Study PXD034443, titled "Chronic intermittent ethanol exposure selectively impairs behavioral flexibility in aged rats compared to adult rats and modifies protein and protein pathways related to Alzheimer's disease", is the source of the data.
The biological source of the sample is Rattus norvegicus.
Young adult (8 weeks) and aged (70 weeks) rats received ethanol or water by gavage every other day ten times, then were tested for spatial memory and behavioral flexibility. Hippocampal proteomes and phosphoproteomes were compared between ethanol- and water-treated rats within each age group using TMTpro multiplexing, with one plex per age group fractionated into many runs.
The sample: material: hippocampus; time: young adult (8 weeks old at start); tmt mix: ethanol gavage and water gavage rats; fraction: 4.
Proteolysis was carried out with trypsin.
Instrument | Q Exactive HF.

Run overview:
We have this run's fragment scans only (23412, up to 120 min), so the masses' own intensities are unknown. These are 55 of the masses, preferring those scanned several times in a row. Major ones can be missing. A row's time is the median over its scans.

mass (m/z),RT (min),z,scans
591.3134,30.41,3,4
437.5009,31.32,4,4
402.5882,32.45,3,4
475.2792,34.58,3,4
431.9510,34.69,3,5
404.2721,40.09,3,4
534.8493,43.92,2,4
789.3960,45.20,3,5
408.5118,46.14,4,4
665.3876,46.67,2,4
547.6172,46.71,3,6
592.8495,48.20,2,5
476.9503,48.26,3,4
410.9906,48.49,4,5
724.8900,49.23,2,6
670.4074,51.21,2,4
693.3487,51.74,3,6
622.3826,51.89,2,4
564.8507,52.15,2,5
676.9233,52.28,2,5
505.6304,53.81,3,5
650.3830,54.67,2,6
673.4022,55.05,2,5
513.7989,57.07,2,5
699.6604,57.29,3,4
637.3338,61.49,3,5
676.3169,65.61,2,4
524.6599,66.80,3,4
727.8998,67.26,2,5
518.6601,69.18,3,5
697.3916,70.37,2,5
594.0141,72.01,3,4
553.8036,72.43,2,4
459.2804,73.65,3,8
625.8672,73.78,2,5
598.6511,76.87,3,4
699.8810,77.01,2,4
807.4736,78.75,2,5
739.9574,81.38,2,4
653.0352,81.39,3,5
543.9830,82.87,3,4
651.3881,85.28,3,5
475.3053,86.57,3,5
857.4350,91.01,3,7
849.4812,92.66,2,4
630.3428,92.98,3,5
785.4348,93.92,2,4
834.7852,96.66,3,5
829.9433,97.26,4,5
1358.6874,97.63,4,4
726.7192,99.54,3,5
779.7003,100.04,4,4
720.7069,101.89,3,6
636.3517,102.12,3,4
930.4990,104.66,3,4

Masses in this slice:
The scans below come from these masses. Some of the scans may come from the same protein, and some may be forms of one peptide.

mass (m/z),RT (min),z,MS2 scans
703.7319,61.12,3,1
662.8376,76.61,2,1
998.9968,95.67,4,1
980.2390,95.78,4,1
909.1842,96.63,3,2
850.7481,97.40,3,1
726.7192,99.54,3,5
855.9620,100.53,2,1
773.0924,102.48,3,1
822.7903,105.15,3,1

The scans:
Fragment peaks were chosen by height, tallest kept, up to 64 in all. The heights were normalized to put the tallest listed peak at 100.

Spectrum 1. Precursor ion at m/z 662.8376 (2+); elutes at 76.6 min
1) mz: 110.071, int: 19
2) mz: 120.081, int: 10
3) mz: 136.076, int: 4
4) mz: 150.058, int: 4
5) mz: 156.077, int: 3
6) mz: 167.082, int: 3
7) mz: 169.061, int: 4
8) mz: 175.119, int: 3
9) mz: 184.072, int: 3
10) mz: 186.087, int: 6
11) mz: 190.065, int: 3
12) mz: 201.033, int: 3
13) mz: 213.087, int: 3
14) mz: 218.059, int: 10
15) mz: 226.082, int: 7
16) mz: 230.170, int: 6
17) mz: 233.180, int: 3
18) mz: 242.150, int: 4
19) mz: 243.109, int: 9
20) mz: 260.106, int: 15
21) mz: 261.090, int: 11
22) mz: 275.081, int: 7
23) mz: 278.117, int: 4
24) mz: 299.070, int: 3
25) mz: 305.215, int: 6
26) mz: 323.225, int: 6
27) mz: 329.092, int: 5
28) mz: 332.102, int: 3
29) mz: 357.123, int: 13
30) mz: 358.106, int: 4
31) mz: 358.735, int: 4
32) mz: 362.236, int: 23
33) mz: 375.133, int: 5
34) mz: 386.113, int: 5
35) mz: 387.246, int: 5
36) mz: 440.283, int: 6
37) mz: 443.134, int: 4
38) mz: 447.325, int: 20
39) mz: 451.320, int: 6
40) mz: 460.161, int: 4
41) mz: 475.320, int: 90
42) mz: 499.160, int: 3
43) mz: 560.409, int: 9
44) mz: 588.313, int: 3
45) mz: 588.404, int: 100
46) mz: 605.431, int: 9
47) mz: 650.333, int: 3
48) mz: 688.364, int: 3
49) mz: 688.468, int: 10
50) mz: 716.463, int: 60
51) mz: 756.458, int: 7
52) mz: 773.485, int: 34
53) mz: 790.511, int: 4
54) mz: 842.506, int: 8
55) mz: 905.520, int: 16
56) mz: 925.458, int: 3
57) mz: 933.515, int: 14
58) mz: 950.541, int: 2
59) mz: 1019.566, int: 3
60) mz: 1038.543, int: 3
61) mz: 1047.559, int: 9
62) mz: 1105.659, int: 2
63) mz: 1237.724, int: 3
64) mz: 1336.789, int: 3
First choice: [TMTpro]-GILQGC[Carbamidomethyl]NQM
Reliability: near certain, 99%
Assignments:
b3	588.404
b2	475.320
b4	716.463
b5	773.485
b1	362.236
a2	447.325
a6	905.520
y2-H2O	260.106
b6	933.515
y2-NH3	261.090
int. GC[Carbamidomethyl]	218.059
a4	688.468
int. NQ	243.109
a3	560.409
b7	1047.559
b5-NH3	756.458
int. C[Carbamidomethyl]N	275.081
whole tag	305.215
int. QG	186.087
y3-NH3	375.133
int. LQ	242.150
y2	278.117
int. QGC[Carbamidomethyl]N	460.161
y1	150.058
int. GC[Carbamidomethyl]N	332.102
int. GC[Carbamidomethyl]-CO	190.065
a7	1019.566

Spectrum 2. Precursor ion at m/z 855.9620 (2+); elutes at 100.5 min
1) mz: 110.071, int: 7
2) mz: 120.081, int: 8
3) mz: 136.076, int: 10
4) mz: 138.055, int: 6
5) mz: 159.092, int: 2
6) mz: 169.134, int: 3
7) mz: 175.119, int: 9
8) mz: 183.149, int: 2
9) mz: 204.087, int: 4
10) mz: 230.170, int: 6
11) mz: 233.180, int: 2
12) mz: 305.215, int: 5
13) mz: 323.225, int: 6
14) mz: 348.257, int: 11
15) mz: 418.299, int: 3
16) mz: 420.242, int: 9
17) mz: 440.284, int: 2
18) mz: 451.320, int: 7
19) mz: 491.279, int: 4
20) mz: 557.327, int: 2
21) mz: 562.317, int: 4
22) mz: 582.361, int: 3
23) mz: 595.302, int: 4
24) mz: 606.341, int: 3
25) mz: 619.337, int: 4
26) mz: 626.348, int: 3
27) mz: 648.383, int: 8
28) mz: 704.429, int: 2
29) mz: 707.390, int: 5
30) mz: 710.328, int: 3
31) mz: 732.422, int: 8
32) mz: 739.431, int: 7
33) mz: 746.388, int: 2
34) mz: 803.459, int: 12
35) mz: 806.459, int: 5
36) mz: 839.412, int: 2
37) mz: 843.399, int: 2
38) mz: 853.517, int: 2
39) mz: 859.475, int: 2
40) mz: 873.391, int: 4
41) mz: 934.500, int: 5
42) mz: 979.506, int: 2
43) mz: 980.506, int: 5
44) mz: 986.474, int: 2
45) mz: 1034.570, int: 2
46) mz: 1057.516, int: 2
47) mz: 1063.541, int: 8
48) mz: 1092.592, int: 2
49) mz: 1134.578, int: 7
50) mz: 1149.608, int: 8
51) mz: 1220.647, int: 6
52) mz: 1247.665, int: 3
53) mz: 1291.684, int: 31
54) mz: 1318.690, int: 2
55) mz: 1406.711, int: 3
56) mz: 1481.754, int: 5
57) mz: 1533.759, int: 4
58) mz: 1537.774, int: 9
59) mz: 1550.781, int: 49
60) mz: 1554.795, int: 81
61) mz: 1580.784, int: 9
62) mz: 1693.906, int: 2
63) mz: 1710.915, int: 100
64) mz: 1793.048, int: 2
First choice: [TMTpro]-DAAGIAMEAIAFAR
Reliability: near certain, 99%
Assignments:
prec	1710.915
y13	1291.684
b6	803.459
b1	420.242
y1	175.119
imm F	120.081
y11	1149.608
b5	732.422
y6	648.383
b8	1063.541
b9	1134.578
y12	1220.647
b7	934.500
whole tag	305.215
b3	562.317
b2	491.279
b4	619.337
b10	1247.665
y9	979.506
y10	1092.592
a5	704.429
b11	1318.690

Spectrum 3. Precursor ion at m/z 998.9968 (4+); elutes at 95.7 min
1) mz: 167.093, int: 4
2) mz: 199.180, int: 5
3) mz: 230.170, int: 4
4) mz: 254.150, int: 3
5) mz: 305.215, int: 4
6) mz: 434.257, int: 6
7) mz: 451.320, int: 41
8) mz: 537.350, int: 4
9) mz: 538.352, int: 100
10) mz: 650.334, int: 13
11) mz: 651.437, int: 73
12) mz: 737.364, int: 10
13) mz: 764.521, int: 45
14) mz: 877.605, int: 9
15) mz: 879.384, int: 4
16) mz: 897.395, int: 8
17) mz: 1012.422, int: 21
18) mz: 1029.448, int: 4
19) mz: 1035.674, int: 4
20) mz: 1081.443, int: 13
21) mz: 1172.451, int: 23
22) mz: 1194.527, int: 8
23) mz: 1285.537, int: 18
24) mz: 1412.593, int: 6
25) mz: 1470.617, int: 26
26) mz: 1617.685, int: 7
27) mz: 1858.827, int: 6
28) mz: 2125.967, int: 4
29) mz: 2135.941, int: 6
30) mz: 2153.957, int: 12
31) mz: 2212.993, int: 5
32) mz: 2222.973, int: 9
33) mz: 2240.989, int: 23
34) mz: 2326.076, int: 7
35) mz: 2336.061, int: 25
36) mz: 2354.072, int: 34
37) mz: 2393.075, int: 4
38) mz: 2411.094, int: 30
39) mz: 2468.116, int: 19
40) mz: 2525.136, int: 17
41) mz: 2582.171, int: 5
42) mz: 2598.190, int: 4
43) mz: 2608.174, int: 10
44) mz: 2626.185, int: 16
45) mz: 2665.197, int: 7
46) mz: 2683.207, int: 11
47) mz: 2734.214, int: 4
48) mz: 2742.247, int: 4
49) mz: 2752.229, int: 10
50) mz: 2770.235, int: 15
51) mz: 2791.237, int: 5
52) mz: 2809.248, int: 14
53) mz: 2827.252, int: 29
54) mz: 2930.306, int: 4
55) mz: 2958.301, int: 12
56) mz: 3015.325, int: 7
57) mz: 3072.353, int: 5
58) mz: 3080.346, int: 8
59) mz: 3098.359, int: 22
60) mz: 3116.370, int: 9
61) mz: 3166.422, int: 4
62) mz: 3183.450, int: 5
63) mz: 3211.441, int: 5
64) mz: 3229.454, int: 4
First choice: [TMTpro]-ESESC[Carbamidomethyl]DC[Carbamidomethyl]LQGFQLTH[Carbamidomethyl]SLGGGTGSGMGTLLISK[TMTpro]
Reliability: likely, 70%
Other candidates: none of these [long shot, 30%]
Assignments:
y2	538.352
y3	651.437
y4	764.521
y1	451.320
b17	2354.072
b18	2411.094
b24	2827.252
b10	1470.617
b17-H2O	2336.061
b16	2240.989
b7	1172.451
b27-H2O	3098.359
b6	1012.422
b19	2468.116
b8	1285.537
b20	2525.136
b21	2626.185
b23	2770.235
b24-H2O	2809.248
b3	650.334
b25	2958.301
b15	2153.957
b22	2683.207
b21-H2O	2608.174
b4	737.364
b23-H2O	2752.229
b16-H2O	2222.973
b27	3116.370
y5	877.605
b5	897.395
b22-H2O	2665.197
b26	3015.325
a17	2326.076
b11	1617.685
b13	1858.827
b1	434.257
b15-H2O	2135.941
a16	2212.993
b28-H2O	3211.441
a25	2930.306
a23	2742.247
a15	2125.967
y7	1035.674
b28	3229.454
b18-H2O	2393.075
whole tag	305.215
b5-H2O	879.384
a21	2598.190

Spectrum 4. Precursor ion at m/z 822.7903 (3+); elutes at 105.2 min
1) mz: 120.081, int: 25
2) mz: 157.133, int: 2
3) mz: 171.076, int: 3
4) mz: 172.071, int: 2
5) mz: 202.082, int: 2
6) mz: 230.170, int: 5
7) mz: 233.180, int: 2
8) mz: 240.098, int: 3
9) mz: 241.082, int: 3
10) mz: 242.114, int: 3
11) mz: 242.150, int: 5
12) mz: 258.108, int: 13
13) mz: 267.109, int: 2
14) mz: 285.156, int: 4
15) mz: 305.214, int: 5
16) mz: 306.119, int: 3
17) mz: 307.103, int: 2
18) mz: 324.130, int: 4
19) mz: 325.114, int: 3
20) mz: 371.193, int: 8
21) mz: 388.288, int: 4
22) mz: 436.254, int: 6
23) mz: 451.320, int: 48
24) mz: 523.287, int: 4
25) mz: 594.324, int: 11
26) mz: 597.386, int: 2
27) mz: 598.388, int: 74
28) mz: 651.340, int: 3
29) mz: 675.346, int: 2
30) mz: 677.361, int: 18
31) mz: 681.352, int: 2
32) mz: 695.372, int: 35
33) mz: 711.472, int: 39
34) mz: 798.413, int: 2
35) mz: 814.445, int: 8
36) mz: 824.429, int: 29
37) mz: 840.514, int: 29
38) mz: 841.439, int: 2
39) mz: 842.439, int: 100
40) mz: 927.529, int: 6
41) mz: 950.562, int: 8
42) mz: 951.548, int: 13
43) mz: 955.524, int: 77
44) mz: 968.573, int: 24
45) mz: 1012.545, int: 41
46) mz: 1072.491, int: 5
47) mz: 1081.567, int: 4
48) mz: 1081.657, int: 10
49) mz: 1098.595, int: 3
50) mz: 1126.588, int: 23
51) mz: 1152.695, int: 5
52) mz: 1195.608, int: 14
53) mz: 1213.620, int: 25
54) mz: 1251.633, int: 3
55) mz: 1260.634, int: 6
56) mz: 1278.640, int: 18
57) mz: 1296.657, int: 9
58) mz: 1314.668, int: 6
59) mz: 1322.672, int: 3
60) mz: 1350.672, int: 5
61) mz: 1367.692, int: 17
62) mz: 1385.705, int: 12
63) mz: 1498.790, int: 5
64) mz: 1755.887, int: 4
First choice: [TMTpro]-MSATFIGNSTAIQELFK[TMTpro]
Reliability: very likely, 95%
Assignments:
b5	842.439
b6	955.524
y2	598.388
y1	451.320
b7	1012.545
y3	711.472
b4	695.372
y4	840.514
b5-H2O	824.429
imm F	120.081
b9	1213.620
y5	968.573
b8	1126.588
b4-H2O	677.361
b11-H2O	1367.692
b9-H2O	1195.608
int. QE	258.108
y5-NH3	951.548
b11	1385.705
b3	594.324
y6	1081.657
b10-H2O	1296.657
y5-H2O	950.562
int. IQE	371.193
a5	814.445
b10	1314.668
b1	436.254
a6	927.529
int. IQ	242.150
y7	1152.695
b12	1498.790
whole tag	305.214
int. IGN	285.156
b14	1755.887
b2	523.287
a8	1098.595
int. QE-H2O	240.098
int. GN	172.071
int. NS	202.082

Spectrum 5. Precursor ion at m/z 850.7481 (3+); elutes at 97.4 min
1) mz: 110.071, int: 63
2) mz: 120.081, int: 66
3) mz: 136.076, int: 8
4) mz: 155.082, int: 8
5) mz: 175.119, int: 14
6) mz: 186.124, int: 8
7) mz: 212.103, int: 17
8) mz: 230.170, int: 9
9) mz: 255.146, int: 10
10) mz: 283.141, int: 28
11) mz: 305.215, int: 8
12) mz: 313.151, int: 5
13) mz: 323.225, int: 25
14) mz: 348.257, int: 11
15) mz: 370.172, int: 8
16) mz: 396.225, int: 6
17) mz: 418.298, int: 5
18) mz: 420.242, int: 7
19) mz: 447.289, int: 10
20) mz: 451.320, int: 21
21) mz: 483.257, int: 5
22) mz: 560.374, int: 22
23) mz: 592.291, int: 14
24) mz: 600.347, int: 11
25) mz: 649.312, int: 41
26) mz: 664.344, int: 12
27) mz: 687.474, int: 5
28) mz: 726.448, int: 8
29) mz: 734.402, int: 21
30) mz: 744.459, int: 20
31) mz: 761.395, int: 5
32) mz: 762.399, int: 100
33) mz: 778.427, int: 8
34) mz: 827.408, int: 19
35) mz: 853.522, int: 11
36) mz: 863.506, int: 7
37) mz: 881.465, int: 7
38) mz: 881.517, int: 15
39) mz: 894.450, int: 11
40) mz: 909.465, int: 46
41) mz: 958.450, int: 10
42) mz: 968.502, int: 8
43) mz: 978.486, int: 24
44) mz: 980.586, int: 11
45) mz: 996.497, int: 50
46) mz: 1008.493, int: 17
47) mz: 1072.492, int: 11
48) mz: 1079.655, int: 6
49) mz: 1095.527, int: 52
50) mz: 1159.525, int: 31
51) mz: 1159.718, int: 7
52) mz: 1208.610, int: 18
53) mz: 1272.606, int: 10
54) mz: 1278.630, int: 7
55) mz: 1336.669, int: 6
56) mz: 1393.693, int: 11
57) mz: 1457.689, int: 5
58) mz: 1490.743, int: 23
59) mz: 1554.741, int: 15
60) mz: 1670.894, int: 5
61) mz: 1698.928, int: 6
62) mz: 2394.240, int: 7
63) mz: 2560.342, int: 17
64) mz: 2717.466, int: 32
First choice: [TMTpro]-DGDGIFSPGGAISNMYSIM[Oxidation]AAR
Reliability: near certain, 99%
Assignments:
b5	762.399
imm F	120.081
y10-CH4SO	1095.527
b7	996.497
b6	909.465
b4	649.312
y10	1159.525
int. PGGA	283.141
b7-H2O	978.486
y15-CH4SO	1490.743
a5	734.402
y7	827.408
y11-CH4SO	1208.610
int. PGG	212.103
y9-CH4SO	1008.493
y15	1554.741
b3	592.291
y1	175.119
y6	664.344
y14-CH4SO	1393.693
y9	1072.492
y6-CH4SO	600.347
y8-CH4SO	894.450
y8	958.450
y11	1272.606
imm Y	136.076
whole tag	305.215
a7	968.502
int. PG	155.082
b1	420.242
b11	1278.630
a6	881.465
int. PGGAI	396.225
y13-CH4SO	1336.669
y14	1457.689
int. PGGAIS	483.257

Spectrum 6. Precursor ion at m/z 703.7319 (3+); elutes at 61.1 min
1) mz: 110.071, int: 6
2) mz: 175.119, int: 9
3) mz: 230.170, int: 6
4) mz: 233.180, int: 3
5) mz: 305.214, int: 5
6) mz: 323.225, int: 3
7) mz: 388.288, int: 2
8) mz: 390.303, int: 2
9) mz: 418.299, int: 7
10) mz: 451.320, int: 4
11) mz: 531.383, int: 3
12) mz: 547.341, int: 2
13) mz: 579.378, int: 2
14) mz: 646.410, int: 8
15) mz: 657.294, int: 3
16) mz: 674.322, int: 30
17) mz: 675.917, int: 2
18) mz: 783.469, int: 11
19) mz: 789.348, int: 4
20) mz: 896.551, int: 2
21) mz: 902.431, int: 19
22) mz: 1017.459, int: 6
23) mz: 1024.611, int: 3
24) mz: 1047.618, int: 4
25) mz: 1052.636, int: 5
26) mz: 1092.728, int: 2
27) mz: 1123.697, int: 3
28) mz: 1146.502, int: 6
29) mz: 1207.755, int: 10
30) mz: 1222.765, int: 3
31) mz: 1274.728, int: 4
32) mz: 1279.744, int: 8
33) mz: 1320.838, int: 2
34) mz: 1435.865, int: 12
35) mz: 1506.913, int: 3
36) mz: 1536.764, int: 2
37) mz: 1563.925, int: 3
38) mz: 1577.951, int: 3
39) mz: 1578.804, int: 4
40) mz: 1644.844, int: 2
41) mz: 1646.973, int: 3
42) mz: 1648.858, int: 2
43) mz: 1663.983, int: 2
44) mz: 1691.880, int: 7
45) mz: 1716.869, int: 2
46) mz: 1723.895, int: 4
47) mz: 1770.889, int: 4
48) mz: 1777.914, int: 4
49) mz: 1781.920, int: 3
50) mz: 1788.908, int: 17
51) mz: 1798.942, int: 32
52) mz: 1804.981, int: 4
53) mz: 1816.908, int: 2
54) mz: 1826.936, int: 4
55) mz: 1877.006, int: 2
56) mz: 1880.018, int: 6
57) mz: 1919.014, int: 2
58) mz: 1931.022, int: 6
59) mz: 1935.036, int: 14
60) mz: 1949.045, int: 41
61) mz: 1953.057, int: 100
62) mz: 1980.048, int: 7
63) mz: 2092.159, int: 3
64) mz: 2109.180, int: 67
First choice: [TMTpro]-LLK[TMTpro]EDLDQQNER
Reliability: near certain, 99%
Assignments:
prec	2109.180
y5	674.322
y7	902.431
b7	1435.865
b5	1207.755
y1	175.119
b1	418.299
y11	1691.880
y9	1146.502
y8	1017.459
whole tag	305.214
y10	1578.804
y6	789.348
b2	531.383
b8	1563.925
y5-NH3	657.294
a1	390.303
b6	1320.838
b4	1092.728

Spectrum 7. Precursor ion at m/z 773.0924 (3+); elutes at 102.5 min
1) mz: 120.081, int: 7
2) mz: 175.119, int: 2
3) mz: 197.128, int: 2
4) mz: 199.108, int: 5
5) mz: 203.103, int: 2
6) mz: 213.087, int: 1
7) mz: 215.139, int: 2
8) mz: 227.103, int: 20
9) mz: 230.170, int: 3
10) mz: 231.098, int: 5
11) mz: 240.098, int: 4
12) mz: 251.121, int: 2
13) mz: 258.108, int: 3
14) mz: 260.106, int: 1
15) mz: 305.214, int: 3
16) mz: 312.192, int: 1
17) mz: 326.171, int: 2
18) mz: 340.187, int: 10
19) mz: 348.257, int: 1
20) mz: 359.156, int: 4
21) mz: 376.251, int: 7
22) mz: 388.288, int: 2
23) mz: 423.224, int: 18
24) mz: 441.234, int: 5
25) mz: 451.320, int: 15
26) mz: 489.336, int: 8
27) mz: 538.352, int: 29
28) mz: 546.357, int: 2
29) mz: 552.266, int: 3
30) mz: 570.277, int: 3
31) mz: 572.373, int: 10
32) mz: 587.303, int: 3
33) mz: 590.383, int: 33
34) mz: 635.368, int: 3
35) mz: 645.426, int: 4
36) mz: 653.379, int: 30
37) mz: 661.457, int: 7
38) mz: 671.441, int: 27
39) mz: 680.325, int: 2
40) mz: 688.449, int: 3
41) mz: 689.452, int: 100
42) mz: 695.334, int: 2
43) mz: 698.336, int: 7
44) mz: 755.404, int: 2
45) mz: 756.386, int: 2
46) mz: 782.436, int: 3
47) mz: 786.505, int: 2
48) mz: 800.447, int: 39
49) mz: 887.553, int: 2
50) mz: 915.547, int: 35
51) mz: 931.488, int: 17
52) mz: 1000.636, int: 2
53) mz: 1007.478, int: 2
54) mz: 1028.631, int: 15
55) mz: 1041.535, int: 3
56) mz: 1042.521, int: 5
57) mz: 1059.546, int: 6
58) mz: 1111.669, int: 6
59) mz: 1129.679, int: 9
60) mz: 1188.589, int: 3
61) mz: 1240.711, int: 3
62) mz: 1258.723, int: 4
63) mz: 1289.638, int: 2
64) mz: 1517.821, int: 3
First choice: [TMTpro]-ALTVPELTQ[Deamidated]QMFDSK[TMTpro]
Reliability: near certain, 99%
Assignments:
b4	689.452
y4	800.447
b6	915.547
b3	590.383
y3	653.379
y2	538.352
b4-H2O	671.441
int. PE	227.103
y5	931.488
y1	451.320
b7	1028.631
b3-H2O	572.373
int. PEL	340.187
b8	1129.679
b2	489.336
int. PELTQ[Deamidated]Q	698.336
b1	376.251
a4	661.457
imm F	120.081
y6	1059.546
b8-H2O	1111.669
int. TQ[Deamidated]	231.098
int. PE-CO	199.108
int. PELT	441.234
y6-NH3	1042.521
int. TQ[Deamidated]Q	359.156
b9	1258.723
b9-H2O	1240.711
int. PELTQ[Deamidated]	570.277
whole tag	305.214
y6-H2O	1041.535
int. Q[Deamidated]Q	258.108
y3-H2O	635.368
y4-H2O	782.436
b11	1517.821
y7	1188.589
b5	786.505
int. TQ[Deamidated]-CO	203.103
a7	1000.636
int. VPE	326.171
y8	1289.638
int. VP	197.128
int. LT	215.139
a6	887.553
int. TQ[Deamidated]-H2O	213.087
a1	348.257
int. QM	260.106

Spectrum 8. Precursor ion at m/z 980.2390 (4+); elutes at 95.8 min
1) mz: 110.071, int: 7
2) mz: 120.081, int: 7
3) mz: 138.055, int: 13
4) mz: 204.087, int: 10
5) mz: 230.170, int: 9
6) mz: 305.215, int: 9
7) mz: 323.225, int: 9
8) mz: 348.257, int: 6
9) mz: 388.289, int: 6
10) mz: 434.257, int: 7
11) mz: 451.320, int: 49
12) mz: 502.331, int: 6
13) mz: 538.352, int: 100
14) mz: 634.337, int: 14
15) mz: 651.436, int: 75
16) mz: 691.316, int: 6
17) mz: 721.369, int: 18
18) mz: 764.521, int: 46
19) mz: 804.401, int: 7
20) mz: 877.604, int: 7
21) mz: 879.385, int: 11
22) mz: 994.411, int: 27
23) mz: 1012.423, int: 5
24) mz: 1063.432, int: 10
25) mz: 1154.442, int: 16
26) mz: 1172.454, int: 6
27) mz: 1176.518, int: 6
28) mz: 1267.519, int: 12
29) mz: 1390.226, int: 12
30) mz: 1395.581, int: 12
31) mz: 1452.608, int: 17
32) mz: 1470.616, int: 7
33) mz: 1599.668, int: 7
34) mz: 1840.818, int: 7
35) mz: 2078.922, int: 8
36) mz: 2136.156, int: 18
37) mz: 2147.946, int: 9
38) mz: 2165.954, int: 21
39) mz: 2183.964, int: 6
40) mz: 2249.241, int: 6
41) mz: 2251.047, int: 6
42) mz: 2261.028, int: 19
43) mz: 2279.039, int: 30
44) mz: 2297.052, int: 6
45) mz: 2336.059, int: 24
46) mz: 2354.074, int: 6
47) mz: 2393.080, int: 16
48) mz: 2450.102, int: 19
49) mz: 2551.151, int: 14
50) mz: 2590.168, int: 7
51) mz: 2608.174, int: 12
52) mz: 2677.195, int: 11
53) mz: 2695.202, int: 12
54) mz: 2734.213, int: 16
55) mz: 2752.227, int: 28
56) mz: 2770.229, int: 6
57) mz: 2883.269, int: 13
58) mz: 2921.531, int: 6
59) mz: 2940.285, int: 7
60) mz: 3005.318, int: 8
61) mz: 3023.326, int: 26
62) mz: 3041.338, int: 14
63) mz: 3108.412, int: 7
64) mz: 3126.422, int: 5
First choice: no confident match

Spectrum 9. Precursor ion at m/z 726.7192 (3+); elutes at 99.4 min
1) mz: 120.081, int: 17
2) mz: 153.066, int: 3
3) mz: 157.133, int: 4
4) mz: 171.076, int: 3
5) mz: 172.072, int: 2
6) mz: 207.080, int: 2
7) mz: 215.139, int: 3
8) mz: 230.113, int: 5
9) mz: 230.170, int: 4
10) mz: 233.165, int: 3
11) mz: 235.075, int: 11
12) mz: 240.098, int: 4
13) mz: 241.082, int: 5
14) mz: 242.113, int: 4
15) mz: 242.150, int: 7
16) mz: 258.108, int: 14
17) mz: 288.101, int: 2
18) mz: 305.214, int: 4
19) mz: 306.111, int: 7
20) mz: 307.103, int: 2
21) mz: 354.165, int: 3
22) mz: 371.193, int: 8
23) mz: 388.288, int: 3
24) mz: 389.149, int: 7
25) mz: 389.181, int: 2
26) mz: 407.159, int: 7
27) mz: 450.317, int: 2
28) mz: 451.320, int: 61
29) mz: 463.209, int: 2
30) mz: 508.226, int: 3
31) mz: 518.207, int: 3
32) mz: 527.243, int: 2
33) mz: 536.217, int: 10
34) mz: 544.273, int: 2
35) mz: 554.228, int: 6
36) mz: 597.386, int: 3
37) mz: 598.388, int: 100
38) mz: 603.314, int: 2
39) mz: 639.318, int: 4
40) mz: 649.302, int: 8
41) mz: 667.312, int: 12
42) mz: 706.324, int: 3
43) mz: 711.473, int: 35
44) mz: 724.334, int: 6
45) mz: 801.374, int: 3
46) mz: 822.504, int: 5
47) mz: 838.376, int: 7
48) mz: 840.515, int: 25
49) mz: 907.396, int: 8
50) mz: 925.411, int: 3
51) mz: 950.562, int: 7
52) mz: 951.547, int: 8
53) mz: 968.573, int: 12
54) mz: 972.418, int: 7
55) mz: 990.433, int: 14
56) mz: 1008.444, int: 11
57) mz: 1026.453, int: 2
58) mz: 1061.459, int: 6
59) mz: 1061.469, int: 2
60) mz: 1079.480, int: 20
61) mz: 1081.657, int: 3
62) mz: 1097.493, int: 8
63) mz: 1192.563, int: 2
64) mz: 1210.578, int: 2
Against scan 4, the neutral mass is about 288.21 Da lighter. Shared peaks include scan 4's y1, y2, y3, y4, y5 and y6. Shifted by that mass: scan 4's b2 to 235.075, b3 to 306.111, b4 to 407.159, b5 to 554.228, b6 to 667.312.
First choice: M[Oxidation]SATFIGNSTAIQELFK[TMTpro]
Reliability: near certain, 99%
Assignments:
y2	598.388
y1	451.320
y3	711.473
y4	840.515
b11-H2O	1079.480
imm F	120.081
int. QE	258.108
b6	667.312
y5	968.573
b2	235.075
b10-H2O	1008.444
b5-H2O	536.217
y5-NH3	951.547
b11	1097.493
b9-H2O	907.396
int. IQE	371.193
b6-H2O	649.302
b4-H2O	389.149
b8	838.376
y5-H2O	950.562
b4	407.159
b3	306.111
int. IQ	242.150
b5	554.228
b7	724.334
y4-H2O	822.504
int. QE-CO	230.113
int. QE-H2O	240.098
whole tag	305.214
a6	639.318
b3-CH4SO	242.113
y6	1081.657
b9	925.411
b7-H2O	706.324
b2-CH4SO	171.076
b6-CH4SO	603.314
int. GN	172.072
b10	1026.453
a2	207.080
b12	1210.578
b12-H2O	1192.563
b3-H2O	288.101

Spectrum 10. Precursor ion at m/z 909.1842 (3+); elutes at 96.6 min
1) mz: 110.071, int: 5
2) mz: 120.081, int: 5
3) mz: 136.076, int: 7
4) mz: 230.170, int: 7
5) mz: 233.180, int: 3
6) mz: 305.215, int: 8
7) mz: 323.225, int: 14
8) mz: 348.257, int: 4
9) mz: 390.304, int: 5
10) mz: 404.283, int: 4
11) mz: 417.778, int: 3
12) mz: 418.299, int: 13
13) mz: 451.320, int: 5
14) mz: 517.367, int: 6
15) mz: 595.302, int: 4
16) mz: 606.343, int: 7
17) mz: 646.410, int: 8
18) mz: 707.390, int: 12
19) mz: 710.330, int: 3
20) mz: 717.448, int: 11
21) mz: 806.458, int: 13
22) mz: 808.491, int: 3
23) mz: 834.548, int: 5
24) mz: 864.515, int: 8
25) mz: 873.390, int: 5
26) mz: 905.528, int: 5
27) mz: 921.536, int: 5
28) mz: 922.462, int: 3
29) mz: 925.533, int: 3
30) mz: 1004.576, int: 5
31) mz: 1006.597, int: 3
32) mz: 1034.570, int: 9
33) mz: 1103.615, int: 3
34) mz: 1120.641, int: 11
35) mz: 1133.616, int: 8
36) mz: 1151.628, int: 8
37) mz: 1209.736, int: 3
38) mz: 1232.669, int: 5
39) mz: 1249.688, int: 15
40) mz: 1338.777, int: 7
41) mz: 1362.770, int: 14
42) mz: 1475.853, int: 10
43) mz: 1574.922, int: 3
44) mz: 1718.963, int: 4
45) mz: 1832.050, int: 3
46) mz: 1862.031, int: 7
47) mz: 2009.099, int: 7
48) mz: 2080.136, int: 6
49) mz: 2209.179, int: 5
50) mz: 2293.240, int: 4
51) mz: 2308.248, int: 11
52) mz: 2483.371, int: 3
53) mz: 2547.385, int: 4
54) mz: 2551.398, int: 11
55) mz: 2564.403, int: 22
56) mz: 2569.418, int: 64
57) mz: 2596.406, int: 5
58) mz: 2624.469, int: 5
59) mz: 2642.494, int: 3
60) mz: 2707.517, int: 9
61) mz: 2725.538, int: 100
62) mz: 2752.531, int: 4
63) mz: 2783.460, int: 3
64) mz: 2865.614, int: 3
First choice: [TMTpro]-IVEAFGTEVLLENGDINRK[TMTpro]
Reliability: near certain, 99%
Assignments:
prec	2725.538
y8	1249.688
y9	1362.770
b1	418.299
y18	2308.248
b4	717.448
y7	1120.641
y10	1475.853
b3	646.410
b5	864.515
whole tag	305.215
b8	1151.628
b8-H2O	1133.616
y14	1862.031
y15	2009.099
y16	2080.136
b2	517.367
y17	2209.179
b6	921.536
y1	451.320
a1	390.304
imm F	120.081
b7-H2O	1004.576
y4	834.548
y6	1006.597
y4²⁺	417.778
y11	1574.922
y7-NH3	1103.615

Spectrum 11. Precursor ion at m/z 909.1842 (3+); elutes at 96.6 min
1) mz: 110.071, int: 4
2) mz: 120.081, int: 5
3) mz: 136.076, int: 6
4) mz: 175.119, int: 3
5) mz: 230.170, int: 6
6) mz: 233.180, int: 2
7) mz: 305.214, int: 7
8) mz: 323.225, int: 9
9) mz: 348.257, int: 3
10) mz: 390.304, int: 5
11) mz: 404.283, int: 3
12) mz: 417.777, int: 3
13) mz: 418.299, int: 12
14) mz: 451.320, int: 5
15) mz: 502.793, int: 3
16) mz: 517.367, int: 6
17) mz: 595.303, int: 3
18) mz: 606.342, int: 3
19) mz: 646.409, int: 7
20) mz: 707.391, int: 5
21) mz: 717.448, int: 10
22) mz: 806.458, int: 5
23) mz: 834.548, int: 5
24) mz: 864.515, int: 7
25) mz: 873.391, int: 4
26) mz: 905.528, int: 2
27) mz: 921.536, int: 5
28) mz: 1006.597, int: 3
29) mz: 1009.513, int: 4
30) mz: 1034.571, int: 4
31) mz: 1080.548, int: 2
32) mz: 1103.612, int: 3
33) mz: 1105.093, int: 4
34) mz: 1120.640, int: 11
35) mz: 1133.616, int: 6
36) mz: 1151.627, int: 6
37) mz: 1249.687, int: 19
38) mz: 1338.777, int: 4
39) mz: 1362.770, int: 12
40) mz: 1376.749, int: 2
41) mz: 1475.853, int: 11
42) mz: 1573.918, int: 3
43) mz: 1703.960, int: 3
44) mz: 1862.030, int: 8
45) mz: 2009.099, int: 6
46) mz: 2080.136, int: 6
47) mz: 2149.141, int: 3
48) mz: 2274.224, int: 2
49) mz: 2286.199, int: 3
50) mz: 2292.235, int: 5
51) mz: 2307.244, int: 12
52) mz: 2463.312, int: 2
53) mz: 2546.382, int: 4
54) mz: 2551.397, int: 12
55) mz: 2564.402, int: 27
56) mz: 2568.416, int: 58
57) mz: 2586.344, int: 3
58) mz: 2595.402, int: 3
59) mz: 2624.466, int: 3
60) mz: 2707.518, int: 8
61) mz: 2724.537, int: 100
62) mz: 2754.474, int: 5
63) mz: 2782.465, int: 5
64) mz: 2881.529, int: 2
The same precursor as scan 10 and at about the same time. Shared peaks include scan 10's y6, y7, y8, y9, y10, y14, y15 and y16.
First choice: [TMTpro]-IVEAFGTEVLLENGDINRK[TMTpro]
Reliability: near certain, 99%
Assignments:
y8	1249.687
y9	1362.770
b1	418.299
y10	1475.853
y7	1120.640
b4	717.448
y14	1862.030
b3	646.409
b5	864.515
whole tag	305.214
y15	2009.099
b8-H2O	1133.616
b2	517.367
y16	2080.136
b8	1151.627
y1	451.320
imm F	120.081
b6	921.536
y4	834.548
a1	390.304
y17²⁺	1105.093
y4²⁺	417.777
y6	1006.597
y12	1703.960
y7-NH3	1103.612

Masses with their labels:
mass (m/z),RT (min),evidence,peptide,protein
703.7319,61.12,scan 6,[TMTpro]-LLK[TMTpro]EDLDQQNER,Golga4
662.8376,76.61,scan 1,[TMTpro]-GILQGC[Carbamidomethyl]NQM,Gad1
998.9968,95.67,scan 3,[TMTpro]-ESESC[Carbamidomethyl]DC[Carbamidomethyl]LQGFQLTH[Carbamidomethyl]SLGGGTGSGMGTLLISK[TMTpro] (uncertain),"Tubb2a (or a close relative), if the peptide is right"
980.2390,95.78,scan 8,no label,-
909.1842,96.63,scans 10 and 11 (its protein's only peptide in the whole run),[TMTpro]-IVEAFGTEVLLENGDINRK[TMTpro],Dcakd (rests on one peptide)
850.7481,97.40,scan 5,[TMTpro]-DGDGIFSPGGAISNMYSIM[Oxidation]AAR,Gad1
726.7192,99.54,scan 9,M[Oxidation]SATFIGNSTAIQELFK[TMTpro],Tubb2a (or a close relative)
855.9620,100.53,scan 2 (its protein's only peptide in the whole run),[TMTpro]-DAAGIAMEAIAFAR,Srpra (rests on one peptide)
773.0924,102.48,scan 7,[TMTpro]-ALTVPELTQ[Deamidated]QMFDSK[TMTpro],Tubb2a (or a close relative)
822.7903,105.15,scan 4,[TMTpro]-MSATFIGNSTAIQELFK[TMTpro],Tubb2a (or a close relative)

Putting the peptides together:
- Scans 1 and 5: 2 peptides of Glutamate decarboxylase 1 (Gad1, P18088). These scans cover residues 242-263 and 421-429 of its 593 residues.
- Scans 4, 7 and 9: 2 peptides of Tubulin beta-2A chain (Tubb2a, P85108). These scans cover residues 283-297 and 363-379 of its 445 residues. Each could also come from a close relative. Scan 3 may belong here too.